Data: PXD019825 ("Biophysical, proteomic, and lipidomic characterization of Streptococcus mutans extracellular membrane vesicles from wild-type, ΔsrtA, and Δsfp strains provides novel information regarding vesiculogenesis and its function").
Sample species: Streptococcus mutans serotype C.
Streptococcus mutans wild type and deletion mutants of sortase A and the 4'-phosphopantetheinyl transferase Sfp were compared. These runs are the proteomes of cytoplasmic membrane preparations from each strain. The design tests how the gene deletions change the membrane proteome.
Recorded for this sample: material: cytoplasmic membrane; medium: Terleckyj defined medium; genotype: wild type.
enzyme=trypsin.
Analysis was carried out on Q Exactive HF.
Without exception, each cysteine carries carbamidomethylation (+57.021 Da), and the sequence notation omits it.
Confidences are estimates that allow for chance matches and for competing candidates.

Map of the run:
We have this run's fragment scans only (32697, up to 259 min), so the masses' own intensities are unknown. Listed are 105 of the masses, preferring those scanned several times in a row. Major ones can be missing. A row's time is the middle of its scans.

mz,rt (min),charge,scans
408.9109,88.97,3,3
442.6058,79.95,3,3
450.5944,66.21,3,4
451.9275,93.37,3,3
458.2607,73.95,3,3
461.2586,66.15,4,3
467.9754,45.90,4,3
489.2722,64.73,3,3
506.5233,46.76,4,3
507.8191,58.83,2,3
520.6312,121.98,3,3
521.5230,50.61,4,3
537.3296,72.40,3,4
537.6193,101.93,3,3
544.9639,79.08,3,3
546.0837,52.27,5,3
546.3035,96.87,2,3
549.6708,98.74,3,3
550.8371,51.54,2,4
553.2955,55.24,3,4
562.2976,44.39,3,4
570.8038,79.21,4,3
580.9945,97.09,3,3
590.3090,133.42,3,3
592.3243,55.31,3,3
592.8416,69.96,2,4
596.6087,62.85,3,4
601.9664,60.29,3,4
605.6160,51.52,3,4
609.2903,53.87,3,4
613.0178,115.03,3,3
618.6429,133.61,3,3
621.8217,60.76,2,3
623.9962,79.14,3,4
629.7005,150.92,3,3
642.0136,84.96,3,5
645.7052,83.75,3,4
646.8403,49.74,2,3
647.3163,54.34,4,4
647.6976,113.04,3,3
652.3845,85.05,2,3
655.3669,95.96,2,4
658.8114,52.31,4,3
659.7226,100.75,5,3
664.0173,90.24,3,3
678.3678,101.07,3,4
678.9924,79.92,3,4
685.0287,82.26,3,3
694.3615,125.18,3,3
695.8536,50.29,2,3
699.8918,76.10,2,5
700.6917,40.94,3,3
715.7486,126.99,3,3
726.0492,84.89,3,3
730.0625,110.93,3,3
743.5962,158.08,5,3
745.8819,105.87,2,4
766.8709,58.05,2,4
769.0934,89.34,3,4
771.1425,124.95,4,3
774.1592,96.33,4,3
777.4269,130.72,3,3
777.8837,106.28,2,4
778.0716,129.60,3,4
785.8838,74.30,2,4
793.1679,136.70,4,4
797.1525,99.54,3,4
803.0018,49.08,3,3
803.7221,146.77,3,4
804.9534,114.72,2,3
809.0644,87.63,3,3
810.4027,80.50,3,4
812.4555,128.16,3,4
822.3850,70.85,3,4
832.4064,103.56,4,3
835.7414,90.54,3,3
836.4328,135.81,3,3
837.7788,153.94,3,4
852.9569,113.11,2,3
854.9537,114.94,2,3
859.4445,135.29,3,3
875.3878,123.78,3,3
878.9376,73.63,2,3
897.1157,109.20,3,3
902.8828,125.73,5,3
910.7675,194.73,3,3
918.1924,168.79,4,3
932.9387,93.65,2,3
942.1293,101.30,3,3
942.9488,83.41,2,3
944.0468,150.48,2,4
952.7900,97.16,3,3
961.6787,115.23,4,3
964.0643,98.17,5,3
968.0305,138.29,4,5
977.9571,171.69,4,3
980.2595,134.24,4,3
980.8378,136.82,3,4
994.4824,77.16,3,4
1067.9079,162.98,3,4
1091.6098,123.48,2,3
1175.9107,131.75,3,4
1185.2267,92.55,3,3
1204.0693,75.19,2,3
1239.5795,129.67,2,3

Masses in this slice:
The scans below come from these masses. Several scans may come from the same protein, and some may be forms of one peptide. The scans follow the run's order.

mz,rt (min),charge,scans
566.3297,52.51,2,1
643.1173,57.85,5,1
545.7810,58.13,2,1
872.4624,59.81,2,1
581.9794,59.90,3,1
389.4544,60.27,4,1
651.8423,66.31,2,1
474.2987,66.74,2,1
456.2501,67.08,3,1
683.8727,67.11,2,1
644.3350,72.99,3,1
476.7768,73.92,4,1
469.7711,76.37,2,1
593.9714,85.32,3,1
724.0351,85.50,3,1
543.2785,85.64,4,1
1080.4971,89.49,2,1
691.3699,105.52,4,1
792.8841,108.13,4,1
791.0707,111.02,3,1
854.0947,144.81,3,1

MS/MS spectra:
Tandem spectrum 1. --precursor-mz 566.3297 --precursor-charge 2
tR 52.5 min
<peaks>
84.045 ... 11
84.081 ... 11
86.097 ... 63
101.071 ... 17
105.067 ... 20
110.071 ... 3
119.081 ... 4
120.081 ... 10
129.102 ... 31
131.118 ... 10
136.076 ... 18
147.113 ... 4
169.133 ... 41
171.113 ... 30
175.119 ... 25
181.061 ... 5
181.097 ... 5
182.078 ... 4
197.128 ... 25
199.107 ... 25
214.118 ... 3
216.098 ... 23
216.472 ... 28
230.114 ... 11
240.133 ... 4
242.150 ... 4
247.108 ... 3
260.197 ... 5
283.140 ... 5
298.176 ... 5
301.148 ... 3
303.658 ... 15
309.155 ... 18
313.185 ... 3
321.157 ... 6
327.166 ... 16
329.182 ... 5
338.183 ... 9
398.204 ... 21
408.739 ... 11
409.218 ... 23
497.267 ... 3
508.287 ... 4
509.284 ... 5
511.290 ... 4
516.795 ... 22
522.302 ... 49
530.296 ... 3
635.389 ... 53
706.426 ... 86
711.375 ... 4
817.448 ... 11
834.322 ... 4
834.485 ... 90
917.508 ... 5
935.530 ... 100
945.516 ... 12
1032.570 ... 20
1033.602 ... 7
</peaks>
Sequence: VPTQAILAYR 0.99
Protein: RelA/SpoT domain-containing protein (SMU_1206c, Q8DTW4)
Fragment assignments:
imm. Q-NH3: 84.045
imm. L/I: 86.097
imm. Q: 101.071
imm. Y: 136.076
a2: 169.133
int(PT-CO): 171.113
y1: 175.119
int(PT-H2O): 181.097
b2: 197.128
int(PT): 199.107
int(TQ): 230.114
int(TQA-H2O): 283.140
b3: 298.176
int(TQA): 301.148
int(PTQ-H2O): 309.155
int(QAI): 313.185
y2-NH3: 321.157
int(PTQ): 327.166
y2: 338.183
int(PTQA): 398.204
y3: 409.218
b5: 497.267
y9-NH3 2+: 508.287
int(PTQAI): 511.290
y9 2+: 516.795
y4: 522.302
y5: 635.389
y6: 706.426
y7-NH3: 817.448
y7: 834.485
y8: 935.530

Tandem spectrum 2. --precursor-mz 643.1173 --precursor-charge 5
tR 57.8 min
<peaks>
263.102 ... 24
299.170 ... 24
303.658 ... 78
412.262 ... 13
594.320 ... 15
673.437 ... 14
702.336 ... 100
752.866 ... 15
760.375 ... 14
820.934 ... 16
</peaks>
Sequence: QGILAESDKQYVIFDTPGSNSSSNKNHFK 0.60
Protein: Dynamin N-terminal domain-containing protein (SMU_682, Q8DV34), if the peptide is right
Fragment assignments:
int(FD): 263.102
b3: 299.170
b4: 412.262
b6-H2O: 594.320
y13 2+: 702.336
y14 2+: 752.866

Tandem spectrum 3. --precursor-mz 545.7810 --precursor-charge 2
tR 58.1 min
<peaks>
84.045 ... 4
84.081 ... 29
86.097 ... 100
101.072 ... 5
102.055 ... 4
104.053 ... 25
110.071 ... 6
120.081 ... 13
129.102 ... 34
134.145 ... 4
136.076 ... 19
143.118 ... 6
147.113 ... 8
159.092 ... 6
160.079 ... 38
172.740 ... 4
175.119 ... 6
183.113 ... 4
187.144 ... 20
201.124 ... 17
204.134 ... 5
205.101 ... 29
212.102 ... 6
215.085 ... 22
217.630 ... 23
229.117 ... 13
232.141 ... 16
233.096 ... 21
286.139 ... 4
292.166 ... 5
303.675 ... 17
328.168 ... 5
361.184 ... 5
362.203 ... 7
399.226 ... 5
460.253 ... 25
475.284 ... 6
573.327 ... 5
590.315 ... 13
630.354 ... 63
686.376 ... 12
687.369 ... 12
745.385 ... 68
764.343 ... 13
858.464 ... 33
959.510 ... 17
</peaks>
Sequence: MTIDGIVEGR 0.99
Protein: PadR family transcriptional regulator (IGS65_000260, A0AAX1K321)
Fragment assignments:
imm. E-H2O: 84.045
imm. L/I: 86.097
imm. E: 102.055
imm. M: 104.053
y1: 175.119
int(ID-CO): 201.124
a2: 205.101
b2-H2O: 215.085
int(ID): 229.117
y2: 232.141
b2: 233.096
int(IDG): 286.139
b3-H2O: 328.168
y3: 361.184
int(IDGI): 399.226
y4: 460.253
y5: 573.327
y6: 630.354
y7: 745.385
y8: 858.464
y9: 959.510

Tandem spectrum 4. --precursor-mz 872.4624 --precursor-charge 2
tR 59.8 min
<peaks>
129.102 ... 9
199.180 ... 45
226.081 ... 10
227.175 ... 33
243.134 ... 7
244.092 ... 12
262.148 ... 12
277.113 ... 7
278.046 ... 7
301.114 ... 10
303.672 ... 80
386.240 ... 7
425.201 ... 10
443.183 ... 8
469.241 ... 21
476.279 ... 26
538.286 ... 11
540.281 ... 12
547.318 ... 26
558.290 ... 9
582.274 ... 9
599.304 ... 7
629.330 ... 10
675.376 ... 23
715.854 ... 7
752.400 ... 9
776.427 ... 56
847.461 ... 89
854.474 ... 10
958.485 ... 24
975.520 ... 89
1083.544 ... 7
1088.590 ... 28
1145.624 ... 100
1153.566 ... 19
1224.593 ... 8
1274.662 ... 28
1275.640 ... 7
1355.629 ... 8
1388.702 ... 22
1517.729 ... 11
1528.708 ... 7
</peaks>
Sequence: LLENEGLQATQATISR 0.99
Protein: a variant or close relative of Arginine repressor (argR, A0AAX1K169)
Fragment assignments:
a2: 199.180
int(EN-H2O): 226.081
b2: 227.175
int(LE): 243.134
int(EN): 244.092
y2: 262.148
int(NEG): 301.114
y4: 476.279
y5: 547.318
b5-NH3: 582.274
b5: 599.304
y12-NH3 2+: 629.330
y6: 675.376
y7: 776.427
y8: 847.461
y9-NH3: 958.485
y9: 975.520
y10: 1088.590
y11: 1145.624
y12: 1274.662
y13: 1388.702
y14: 1517.729

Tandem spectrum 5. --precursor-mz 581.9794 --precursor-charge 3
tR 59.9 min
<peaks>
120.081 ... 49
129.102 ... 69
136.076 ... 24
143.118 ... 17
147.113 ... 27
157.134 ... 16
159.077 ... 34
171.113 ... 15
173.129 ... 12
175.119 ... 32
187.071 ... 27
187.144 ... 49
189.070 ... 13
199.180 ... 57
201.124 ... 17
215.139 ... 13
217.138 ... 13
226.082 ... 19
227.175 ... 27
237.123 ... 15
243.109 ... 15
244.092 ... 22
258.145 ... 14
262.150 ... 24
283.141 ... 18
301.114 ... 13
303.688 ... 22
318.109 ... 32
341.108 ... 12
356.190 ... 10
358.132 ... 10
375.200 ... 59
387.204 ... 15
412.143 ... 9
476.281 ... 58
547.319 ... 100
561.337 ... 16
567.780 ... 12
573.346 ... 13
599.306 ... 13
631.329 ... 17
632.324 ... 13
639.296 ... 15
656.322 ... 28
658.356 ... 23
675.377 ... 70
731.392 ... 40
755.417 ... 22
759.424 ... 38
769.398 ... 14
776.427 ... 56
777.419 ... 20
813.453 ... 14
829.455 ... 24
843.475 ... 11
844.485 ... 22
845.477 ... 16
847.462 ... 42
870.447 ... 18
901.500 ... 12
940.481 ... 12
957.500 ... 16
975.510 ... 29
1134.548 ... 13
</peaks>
Same neutral mass as scan 4, at another charge and at about the same time. Shared peaks include that scan's b5, y2, y4, y5, y6, y7, y8 and y9.
Sequence: LLENEGLQATQATISR 0.99
Protein: a variant or close relative of Arginine repressor (argR, A0AAX1K169)
Fragment assignments:
y1: 175.119
a2: 199.180
b2: 227.175
y2: 262.150
int(NEG): 301.114
y4: 476.281
y5: 547.319
b5: 599.306
b6-NH3: 639.296
b6: 656.322
y6-NH3: 658.356
y6: 675.377
b7: 769.398
y7: 776.427
y8-H2O: 829.455
y8: 847.462
y9-H2O: 957.500
y9: 975.510

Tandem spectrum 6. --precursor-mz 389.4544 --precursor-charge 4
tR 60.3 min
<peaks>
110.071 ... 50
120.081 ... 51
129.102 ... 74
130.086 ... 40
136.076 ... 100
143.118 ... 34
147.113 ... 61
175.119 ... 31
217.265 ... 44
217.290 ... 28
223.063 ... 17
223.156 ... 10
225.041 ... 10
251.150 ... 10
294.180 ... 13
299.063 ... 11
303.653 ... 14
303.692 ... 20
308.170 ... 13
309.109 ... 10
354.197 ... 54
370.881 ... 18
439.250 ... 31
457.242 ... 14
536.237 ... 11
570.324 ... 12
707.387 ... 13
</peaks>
Sequence: DKDGYVGIHIYFK 0.99
Protein: RelA/SpoT domain-containing protein (SMU_1206c, Q8DTW4)
Fragment assignments:
imm. H: 110.071
imm. F: 120.081
y1-H2O: 129.102
y1-NH3: 130.086
imm. Y: 136.076
y1: 147.113
int(IH-CO): 223.156
int(IH): 251.150
y2: 294.180
int(GIH): 308.170
y5 2+: 354.197
y7 2+: 439.250
y3: 457.242
y4: 570.324
y5: 707.387

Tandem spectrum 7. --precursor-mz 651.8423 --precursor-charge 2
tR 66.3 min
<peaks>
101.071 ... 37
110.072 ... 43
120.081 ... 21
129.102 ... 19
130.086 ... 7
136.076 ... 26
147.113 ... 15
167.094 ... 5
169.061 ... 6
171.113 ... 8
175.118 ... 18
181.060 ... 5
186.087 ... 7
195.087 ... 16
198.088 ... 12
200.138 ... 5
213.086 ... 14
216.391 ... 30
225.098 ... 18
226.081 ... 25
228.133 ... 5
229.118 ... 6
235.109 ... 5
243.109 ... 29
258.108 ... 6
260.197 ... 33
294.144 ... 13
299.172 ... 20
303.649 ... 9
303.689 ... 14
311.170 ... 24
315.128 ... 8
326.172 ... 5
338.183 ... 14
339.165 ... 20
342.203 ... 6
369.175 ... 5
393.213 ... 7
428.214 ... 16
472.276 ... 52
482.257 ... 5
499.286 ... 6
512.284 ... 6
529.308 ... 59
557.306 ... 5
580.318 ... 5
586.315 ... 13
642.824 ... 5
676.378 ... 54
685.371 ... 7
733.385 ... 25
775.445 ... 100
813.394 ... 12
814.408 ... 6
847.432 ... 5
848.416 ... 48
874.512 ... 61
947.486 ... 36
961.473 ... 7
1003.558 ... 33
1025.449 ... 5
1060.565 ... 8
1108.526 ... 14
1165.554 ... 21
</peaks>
Sequence: QNIVDFNPDLK 0.90
Protein: Dynamin N-terminal domain-containing protein (SMU_682, Q8DV34)
Fragment assignments:
a1: 101.071
imm. F: 120.081
y1-H2O: 129.102
y1-NH3: 130.086
y1: 147.113
b2-H2O: 225.098
b2-NH3: 226.081
b2: 243.109
y2: 260.197
int(PDL): 326.172
b3-H2O: 338.183
b3-NH3: 339.165
y4: 472.276
y5: 586.315
y6: 733.385
b7-H2O: 813.394
y7: 848.416
y8: 947.486
y9: 1060.565
Likely interfering peptide: LGQEVVFPGVTR, 2+, precursor 651.36. Ions: b2 171.113, y1 175.118, b3 299.172, b4 428.214, y5 529.308, y6 676.378, y7 775.445, y8 874.512, y9 1003.558

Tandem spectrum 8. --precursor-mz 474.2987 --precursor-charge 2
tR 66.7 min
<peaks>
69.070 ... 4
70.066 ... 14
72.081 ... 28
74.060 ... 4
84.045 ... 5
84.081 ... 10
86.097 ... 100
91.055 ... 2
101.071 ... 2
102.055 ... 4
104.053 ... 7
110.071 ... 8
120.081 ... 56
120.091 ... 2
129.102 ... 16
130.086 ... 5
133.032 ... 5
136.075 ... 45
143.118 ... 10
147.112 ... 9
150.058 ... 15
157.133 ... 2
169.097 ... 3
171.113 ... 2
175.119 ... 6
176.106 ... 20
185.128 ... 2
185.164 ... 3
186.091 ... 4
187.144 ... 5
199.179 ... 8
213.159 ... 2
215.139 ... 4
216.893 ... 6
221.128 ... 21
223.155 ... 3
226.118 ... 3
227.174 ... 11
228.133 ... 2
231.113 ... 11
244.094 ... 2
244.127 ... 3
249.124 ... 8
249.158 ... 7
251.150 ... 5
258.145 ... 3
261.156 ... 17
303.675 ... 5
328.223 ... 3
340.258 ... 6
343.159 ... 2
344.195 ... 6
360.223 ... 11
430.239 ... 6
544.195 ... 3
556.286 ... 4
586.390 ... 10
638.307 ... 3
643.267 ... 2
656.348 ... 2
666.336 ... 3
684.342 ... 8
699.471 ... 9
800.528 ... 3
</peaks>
Sequence: FTLIIVNK 0.99
Protein: Dynamin N-terminal domain-containing protein (SMU_682, Q8DV34)
Fragment assignments:
imm. V: 72.081
imm. T: 74.060
imm. K-NH3: 84.081
imm. L/I: 86.097
imm. F: 120.081
y1-H2O: 129.102
y1-NH3: 130.086
y1: 147.112
int(IV-CO): 185.164
int(TL-CO): 187.144
int(LI-CO): 199.179
int(IV): 213.159
int(TL): 215.139
a2: 221.128
int(LI): 227.174
b2-H2O: 231.113
y2-NH3: 244.127
b2: 249.124
y2: 261.156
int(TLI): 328.223
int(LII): 340.258
b3-H2O: 344.195
y3: 360.223
y5: 586.390
y6: 699.471
y7: 800.528

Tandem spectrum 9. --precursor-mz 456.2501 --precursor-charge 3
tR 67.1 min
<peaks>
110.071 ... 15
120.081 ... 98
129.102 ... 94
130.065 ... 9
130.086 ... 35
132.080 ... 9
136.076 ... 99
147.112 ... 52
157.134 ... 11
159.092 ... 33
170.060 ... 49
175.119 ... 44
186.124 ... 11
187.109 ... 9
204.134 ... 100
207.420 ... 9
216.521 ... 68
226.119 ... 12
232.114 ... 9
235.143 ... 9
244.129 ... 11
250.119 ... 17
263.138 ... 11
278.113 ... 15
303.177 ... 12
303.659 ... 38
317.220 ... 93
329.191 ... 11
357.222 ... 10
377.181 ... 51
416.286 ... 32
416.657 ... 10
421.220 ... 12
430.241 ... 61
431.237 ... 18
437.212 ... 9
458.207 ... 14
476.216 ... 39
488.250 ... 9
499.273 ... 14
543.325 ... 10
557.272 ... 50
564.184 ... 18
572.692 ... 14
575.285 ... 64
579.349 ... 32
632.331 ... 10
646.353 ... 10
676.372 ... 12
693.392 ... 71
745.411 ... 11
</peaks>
Sequence: DKMTVVNYVLGK 0.99
Protein: Peptidyl-tRNA hydrolase (pth, A0AAX1K2A4)
Fragment assignments:
y1-H2O: 129.102
y1-NH3: 130.086
imm. Y: 136.076
y1: 147.112
y2-H2O: 186.124
y2-NH3: 187.109
y2: 204.134
b2-H2O: 226.119
int(YV-CO): 235.143
b2: 244.129
int(NY-CO): 250.119
int(YV): 263.138
int(NY): 278.113
y3: 317.220
int(VNY): 377.181
y4: 416.286
b4-H2O: 458.207
b4: 476.216
b5-H2O: 557.272
b5: 575.285
y5: 579.349
y6-NH3: 676.372
y6: 693.392

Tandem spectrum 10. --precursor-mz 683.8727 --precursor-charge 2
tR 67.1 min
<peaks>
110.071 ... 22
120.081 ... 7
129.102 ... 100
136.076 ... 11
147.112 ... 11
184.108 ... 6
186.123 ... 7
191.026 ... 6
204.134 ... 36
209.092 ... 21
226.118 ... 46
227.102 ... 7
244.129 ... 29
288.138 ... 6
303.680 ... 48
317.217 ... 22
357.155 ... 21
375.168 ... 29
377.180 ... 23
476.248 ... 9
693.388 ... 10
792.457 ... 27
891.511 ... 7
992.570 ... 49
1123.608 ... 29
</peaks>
Same neutral mass as scan 9, in a different charge state and at about the same time. Recurring here: that scan's b2, y1, y2, y3 and y6.
Sequence: DKMTVVNYVLGK 0.99
Protein: Peptidyl-tRNA hydrolase (pth, A0AAX1K2A4)
Fragment assignments:
y1-H2O: 129.102
imm. Y: 136.076
y1: 147.112
y2-H2O: 186.123
y2: 204.134
b2-H2O: 226.118
b2-NH3: 227.102
b2: 244.129
y3: 317.217
b3-H2O: 357.155
b3: 375.168
int(VNY): 377.180
int(VVNY): 476.248
y6: 693.388
y7: 792.457
y9: 992.570
y10: 1123.608

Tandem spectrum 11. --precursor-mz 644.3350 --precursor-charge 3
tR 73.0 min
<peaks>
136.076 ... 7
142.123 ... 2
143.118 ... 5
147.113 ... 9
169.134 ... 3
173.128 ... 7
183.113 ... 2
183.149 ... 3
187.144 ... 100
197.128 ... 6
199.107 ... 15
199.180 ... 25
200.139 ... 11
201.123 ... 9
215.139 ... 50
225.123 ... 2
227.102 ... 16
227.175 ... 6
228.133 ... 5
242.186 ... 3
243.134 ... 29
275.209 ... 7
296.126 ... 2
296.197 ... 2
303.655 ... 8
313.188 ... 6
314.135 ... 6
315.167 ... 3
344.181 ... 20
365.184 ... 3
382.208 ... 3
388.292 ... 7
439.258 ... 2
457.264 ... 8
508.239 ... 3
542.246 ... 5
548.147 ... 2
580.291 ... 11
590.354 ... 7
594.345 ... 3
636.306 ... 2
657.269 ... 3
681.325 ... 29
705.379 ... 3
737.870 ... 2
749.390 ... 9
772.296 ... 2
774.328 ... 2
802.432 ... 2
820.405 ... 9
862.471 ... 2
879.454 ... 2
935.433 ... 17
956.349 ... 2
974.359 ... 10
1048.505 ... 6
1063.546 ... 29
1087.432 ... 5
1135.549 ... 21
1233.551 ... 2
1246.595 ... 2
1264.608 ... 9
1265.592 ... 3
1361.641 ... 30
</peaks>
Sequence: TLEIIPESLDDDSDIKK 0.99
Protein: Dynamin N-terminal domain-containing protein (SMU_682, Q8DV34)
Fragment assignments:
y1: 147.113
int(SL-CO): 173.128
int(SL-H2O): 183.113
a2: 187.144
b2-H2O: 197.128
int(PE-CO): 199.107
int(II-CO): 199.180
int(SL): 201.123
b2: 215.139
int(LE-H2O): 225.123
int(PE): 227.102
int(II): 227.175
int(IK): 242.186
int(LE): 243.134
y2: 275.209
int(PES-H2O): 296.126
int(PES): 314.135
b3: 344.181
y3: 388.292
b4-H2O: 439.258
b4: 457.264
int(PESLD): 542.246
y5: 590.354
int(PESLDD): 657.269
y12 2+: 681.325
y6: 705.379
y13 2+: 737.870
y7: 820.405
y8: 935.433
y10: 1135.549
y12: 1361.641

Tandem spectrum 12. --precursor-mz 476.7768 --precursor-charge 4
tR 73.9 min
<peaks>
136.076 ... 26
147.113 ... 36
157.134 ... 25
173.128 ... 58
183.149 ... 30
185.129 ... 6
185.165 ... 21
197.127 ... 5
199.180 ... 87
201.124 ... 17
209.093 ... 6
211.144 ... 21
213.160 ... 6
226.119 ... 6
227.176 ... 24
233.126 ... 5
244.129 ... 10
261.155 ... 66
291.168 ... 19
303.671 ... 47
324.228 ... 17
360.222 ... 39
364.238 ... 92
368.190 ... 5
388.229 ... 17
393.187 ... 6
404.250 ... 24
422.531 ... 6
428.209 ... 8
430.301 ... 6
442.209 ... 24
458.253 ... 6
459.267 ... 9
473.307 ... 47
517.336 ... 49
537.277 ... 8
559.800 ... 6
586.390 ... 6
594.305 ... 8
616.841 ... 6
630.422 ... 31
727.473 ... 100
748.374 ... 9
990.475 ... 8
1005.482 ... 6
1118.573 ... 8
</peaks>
Relative to scan 8, the neutral mass is about 956.50 Da heavier. Recurring here: scan 8's y1, y2, y3 and y5.
Sequence: SIKEIDDRFTLIIVNK 0.90
Protein: Dynamin N-terminal domain-containing protein (SMU_682, Q8DV34)
Fragment assignments:
y1: 147.113
a2: 173.128
b2: 201.124
y2-NH3: 244.129
y2: 261.155
y3: 360.222
y4: 473.307
y5: 586.390
b10-H2O 2+: 594.305
Likely interfering peptide: LIPLILSGK, 2+, precursor 477.32. Ions: b2 227.176, y3 291.168, b3 324.228, y4 404.250, y5 517.336, y6 630.422, y7 727.473

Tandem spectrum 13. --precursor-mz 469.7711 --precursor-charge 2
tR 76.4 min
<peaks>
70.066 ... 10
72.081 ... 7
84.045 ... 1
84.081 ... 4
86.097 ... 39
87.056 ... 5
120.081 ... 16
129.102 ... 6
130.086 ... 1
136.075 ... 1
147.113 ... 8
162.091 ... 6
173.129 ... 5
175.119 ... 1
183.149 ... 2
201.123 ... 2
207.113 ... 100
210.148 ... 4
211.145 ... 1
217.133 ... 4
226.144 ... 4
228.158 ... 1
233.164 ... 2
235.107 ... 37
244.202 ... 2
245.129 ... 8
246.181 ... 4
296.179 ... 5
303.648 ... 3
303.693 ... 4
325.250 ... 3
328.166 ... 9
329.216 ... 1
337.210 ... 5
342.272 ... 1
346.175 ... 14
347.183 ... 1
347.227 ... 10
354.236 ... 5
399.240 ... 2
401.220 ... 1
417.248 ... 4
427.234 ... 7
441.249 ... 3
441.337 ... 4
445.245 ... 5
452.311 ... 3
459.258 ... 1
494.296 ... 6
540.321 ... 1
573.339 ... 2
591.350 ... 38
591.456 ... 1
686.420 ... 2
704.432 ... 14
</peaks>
Sequence: SFLPFTVK 0.99
Protein: Dynamin N-terminal domain-containing protein (SMU_682, Q8DV34)
Fragment assignments:
imm. P: 70.066
imm. V: 72.081
imm. K-NH3: 84.081
imm. L/I: 86.097
imm. F: 120.081
y1-H2O: 129.102
y1-NH3: 130.086
y1: 147.113
int(TV-CO): 173.129
int(LP-CO): 183.149
int(TV): 201.123
a2: 207.113
int(LP): 211.145
int(PF-CO): 217.133
b2: 235.107
int(PF): 245.129
y2: 246.181
y5 2+: 296.179
int(PFT-H2O): 328.166
y3-H2O: 329.216
int(PFT): 346.175
y3: 347.227
y7-H2O 2+: 417.248
b4-H2O: 427.234
b4: 445.245
int(LPFT): 459.258
y4: 494.296
y5-H2O: 573.339
y5: 591.350
y6-H2O: 686.420
y6: 704.432

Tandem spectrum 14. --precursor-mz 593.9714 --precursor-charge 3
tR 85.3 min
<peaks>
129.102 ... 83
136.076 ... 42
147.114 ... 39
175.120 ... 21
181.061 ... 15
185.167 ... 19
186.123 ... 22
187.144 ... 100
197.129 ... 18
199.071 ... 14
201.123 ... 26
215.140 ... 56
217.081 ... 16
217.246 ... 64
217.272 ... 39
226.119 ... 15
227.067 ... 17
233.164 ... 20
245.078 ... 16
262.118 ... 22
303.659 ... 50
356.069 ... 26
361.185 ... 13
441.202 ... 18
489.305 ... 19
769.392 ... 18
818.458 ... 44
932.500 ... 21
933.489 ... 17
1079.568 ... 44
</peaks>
Sequence: EDEITIFNTLDKVDK 0.90
Protein: Peptidyl-tRNA hydrolase (pth, A0AAX1K2A4)
Fragment assignments:
y1-H2O: 129.102
y1: 147.114
a2: 217.081
b2-H2O: 227.067
b2: 245.078
y4: 489.305
y7: 818.458
y8: 932.500
y9: 1079.568

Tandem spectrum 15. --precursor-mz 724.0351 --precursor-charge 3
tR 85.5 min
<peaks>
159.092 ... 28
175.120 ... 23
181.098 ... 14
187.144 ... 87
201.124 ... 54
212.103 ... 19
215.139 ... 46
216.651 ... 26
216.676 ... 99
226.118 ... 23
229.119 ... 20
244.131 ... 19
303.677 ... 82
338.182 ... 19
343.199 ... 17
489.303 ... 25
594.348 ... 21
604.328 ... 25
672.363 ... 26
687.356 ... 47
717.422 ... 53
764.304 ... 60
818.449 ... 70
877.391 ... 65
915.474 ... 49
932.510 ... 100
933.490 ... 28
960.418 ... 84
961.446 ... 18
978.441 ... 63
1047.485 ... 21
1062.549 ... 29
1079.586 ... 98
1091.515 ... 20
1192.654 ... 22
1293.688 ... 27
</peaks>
Compared with scan 14, this peptide measures about 390.19 Da heavier. Shared peaks include that scan's y4, y7, y8 and y9.
Sequence: FDKEDEITIFNTLDKVDK 0.99
Protein: Peptidyl-tRNA hydrolase (pth, A0AAX1K2A4)
Fragment assignments:
int(IT-CO): 187.144
int(LD-CO): 201.124
int(IT): 215.139
int(LD): 229.119
y2-H2O: 244.131
y3-H2O: 343.199
y4: 489.303
y5: 604.328
y6: 717.422
b6: 764.304
y7: 818.449
b7: 877.391
y8-NH3: 915.474
y8: 932.510
b8-H2O: 960.418
b8: 978.441
y9-NH3: 1062.549
y9: 1079.586
b9: 1091.515
y10: 1192.654
y11: 1293.688

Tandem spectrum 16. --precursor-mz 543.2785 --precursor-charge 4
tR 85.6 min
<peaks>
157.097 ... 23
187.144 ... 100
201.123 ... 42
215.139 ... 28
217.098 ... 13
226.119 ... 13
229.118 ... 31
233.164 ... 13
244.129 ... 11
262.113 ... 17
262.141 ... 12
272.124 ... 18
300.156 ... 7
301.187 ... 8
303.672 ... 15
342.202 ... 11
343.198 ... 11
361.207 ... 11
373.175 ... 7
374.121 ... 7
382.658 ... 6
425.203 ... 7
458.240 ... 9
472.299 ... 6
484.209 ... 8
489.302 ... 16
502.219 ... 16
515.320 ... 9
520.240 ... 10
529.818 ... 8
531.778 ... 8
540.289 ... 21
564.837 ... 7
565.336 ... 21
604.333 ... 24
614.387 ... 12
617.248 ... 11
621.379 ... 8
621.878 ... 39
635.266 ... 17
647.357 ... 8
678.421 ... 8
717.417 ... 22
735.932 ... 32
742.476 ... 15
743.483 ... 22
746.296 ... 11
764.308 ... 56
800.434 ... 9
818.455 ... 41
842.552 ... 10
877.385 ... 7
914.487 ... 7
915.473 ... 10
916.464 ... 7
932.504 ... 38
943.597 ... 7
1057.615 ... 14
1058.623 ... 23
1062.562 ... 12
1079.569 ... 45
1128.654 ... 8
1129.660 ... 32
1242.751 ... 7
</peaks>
The same neutral mass as scan 15, in a different charge state and at about the same time. Recurring here: scan 15's b6, b7, y4, y5, y6, y7, y8 and y9.
Sequence: FDKEDEITIFNTLDKVDK 0.99
Protein: Peptidyl-tRNA hydrolase (pth, A0AAX1K2A4)
Fragment assignments:
y2-H2O: 244.129
y2: 262.141
y3-H2O: 343.198
y3: 361.207
int(EDE): 374.121
b6 2+: 382.658
y8-NH3 2+: 458.240
y4: 489.302
b4: 520.240
y9-NH3 2+: 531.778
y9 2+: 540.289
y5: 604.333
b5-H2O: 617.248
b5: 635.266
y11 2+: 647.357
y6: 717.417
b6-H2O: 746.296
b6: 764.308
y7: 818.455
b7: 877.385
y8-H2O: 914.487
y8-NH3: 915.473
y8: 932.504
y9: 1079.569
Likely interfering peptide: GVDILADTVKVTLGPK, 3+, precursor 542.65. Ions: b2 157.097, b3 272.124, y3 301.187, y5 515.320, y6 614.387, y7 742.476, y11 1128.654

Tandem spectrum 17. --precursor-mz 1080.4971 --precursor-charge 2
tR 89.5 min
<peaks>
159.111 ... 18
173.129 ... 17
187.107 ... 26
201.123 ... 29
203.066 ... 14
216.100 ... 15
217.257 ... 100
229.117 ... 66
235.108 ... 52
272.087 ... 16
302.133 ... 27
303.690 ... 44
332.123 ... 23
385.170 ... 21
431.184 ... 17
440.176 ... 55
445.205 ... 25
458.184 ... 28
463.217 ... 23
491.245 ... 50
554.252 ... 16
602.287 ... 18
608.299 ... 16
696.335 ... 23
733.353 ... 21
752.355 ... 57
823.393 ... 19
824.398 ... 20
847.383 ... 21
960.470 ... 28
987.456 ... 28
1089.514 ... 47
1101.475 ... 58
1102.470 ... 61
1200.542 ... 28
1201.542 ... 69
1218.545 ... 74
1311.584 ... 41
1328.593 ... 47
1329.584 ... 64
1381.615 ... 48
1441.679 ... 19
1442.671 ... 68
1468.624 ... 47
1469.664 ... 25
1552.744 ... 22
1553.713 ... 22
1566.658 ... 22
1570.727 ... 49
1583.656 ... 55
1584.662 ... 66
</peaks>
Sequence: IDFSLDSYEELNNQTNEK via the M+1 peak 0.99
Protein: Dynamin N-terminal domain-containing protein (SMU_682, Q8DV34)
Fragment assignments:
a2: 201.123
b2: 229.117
b4-H2O: 445.205
b4: 463.217
y4: 491.245
y6: 733.353
y7: 847.383
y8: 960.470
y9: 1089.514
y10-H2O: 1200.542
y10-NH3: 1201.542
y10: 1218.545
y11: 1381.615
y13-NH3: 1566.658
y13: 1583.656
y13 13C: 1584.662

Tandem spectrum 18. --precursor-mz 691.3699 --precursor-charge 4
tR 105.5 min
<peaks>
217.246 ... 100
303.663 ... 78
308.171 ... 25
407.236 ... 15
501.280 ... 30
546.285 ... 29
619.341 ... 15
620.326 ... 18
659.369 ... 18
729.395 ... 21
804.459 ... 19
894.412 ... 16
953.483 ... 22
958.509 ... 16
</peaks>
Sequence: AVHVAVDNFLATSKYDDIIASLTNGK 0.60
Protein: PTS system mannitol-specific EIICB component (mtlA, Q9KJ75), if the peptide is right
Fragment assignments:
b3: 308.171
b4: 407.236
y6: 619.341
b9: 953.483

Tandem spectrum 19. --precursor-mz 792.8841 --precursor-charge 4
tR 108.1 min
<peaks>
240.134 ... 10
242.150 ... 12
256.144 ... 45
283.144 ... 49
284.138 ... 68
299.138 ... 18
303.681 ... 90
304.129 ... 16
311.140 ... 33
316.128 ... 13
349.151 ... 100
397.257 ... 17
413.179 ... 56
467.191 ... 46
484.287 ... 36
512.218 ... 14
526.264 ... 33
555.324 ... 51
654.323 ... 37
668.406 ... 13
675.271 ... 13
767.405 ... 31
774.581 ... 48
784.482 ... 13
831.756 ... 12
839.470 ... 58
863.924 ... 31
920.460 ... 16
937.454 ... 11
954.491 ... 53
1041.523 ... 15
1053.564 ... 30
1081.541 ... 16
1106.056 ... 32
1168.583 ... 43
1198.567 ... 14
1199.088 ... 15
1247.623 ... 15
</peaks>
Sequence: SNFYYPWELQ[Deamidated]IWDEKDVDGNIASHIK 0.55 or SNFYYPWELQIWDEKDVDGNIASHIK via the M+1 peak 0.40
The extra dalton could be deamidation or an isotope peak.
Protein: RelA/SpoT domain-containing protein (SMU_1206c, Q8DTW4)
Fragment assignments (best match):
int(PW-CO): 256.144
int(FY-CO): 283.144
int(PW): 284.138
int(FY): 311.140
int(WE): 316.128
b3: 349.151
y3: 397.257
int(PWE): 413.179
y4: 484.287
b4: 512.218
int(PWEL): 526.264
y5: 555.324
y6: 668.406
b5: 675.271
y8: 839.470
y15 2+: 863.924
y16 2+: 920.460
y9: 954.491
y18 2+: 1041.523
y10: 1053.564
y19 2+: 1106.056
y11: 1168.583
y20 2+: 1199.088
y21 2+: 1247.623

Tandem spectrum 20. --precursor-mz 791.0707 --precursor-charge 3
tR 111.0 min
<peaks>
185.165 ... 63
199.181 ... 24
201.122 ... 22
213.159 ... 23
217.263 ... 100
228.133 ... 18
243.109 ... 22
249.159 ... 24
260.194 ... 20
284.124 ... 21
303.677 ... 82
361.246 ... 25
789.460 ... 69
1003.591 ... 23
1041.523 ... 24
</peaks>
Sequence: VINQYEGTDNSFTISDLITIK 0.90
Protein: Dynamin N-terminal domain-containing protein (SMU_682, Q8DV34)
Fragment assignments:
a2: 185.165
b2: 213.159
y2: 260.194
y3: 361.246
y7: 789.460
y9: 1003.591

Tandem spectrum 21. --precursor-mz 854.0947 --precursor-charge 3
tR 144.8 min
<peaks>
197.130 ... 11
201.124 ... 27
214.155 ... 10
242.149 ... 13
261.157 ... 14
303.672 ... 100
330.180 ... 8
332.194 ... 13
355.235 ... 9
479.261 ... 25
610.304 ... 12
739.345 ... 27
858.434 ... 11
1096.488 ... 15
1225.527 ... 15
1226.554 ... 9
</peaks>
Sequence: QLIYVNSGLFSIEDEIEMFANK 0.90
Protein: Dynamin N-terminal domain-containing protein (SMU_682, Q8DV34)
Fragment assignments:
int(SI): 201.124
a2: 214.155
b2: 242.149
y2: 261.157
y3: 332.194
b3: 355.235
y4: 479.261
y5: 610.304
y6: 739.345
b8-NH3: 858.434
y9: 1096.488
y10: 1225.527

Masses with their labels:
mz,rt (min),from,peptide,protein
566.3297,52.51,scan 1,VPTQAILAYR,RelA/SpoT domain-containing protein (Q8DTW4)
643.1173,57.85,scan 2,QGILAESDKQYVIFDTPGSNSSSNKNHFK (uncertain),"Dynamin N-terminal domain-containing protein (Q8DV34), if the peptide is right"
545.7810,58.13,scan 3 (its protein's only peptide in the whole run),MTIDGIVEGR,PadR family transcriptional regulator (A0AAX1K321) (rests on one peptide)
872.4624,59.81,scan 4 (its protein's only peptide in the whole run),LLENEGLQATQATISR,a variant or close relative of argR (rests on one peptide)
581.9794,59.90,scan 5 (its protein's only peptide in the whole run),LLENEGLQATQATISR,a variant or close relative of argR (rests on one peptide)
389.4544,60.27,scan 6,DKDGYVGIHIYFK,RelA/SpoT domain-containing protein (Q8DTW4)
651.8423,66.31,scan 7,QNIVDFNPDLK,Dynamin N-terminal domain-containing protein (Q8DV34)
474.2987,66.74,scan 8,FTLIIVNK,Dynamin N-terminal domain-containing protein (Q8DV34)
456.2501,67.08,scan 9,DKMTVVNYVLGK,pth
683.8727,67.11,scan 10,DKMTVVNYVLGK,pth
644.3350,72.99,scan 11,TLEIIPESLDDDSDIKK,Dynamin N-terminal domain-containing protein (Q8DV34)
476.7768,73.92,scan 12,SIKEIDDRFTLIIVNK,Dynamin N-terminal domain-containing protein (Q8DV34)
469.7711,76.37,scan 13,SFLPFTVK,Dynamin N-terminal domain-containing protein (Q8DV34)
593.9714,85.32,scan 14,EDEITIFNTLDKVDK,pth
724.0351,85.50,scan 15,FDKEDEITIFNTLDKVDK,pth
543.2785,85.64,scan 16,FDKEDEITIFNTLDKVDK,pth
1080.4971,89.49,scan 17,IDFSLDSYEELNNQTNEK via the M+1 peak,Dynamin N-terminal domain-containing protein (Q8DV34)
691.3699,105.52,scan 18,AVHVAVDNFLATSKYDDIIASLTNGK (uncertain),"mtlA, if the peptide is right"
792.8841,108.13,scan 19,SNFYYPWELQ[Deamidated]IWDEKDVDGNIASHIK (uncertain),RelA/SpoT domain-containing protein (Q8DTW4)
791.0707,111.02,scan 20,VINQYEGTDNSFTISDLITIK,Dynamin N-terminal domain-containing protein (Q8DV34)
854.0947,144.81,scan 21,QLIYVNSGLFSIEDEIEMFANK,Dynamin N-terminal domain-containing protein (Q8DV34)

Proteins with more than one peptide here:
- Scans 1, 6 and 19: 3 peptides of RelA/SpoT domain-containing protein (SMU_1206c, Q8DTW4). These scans cover residues 41-50, 139-151 and 154-179 of its 185 residues.
- Scans 7, 8, 11, 12, 13, 17, 20 and 21: 8 peptides of Dynamin N-terminal domain-containing protein (SMU_682, Q8DV34). These scans cover residues 48-55, 123-139, 255-275, 345-360, 461-482, 584-601 and 802-812 of its 852 residues. Scan 2 may belong here too.
- Scans 9, 10, 14, 15 and 16: 3 peptides of Peptidyl-tRNA hydrolase (pth, A0AAX1K2A4). These scans cover residues 140-169 of its 189 residues.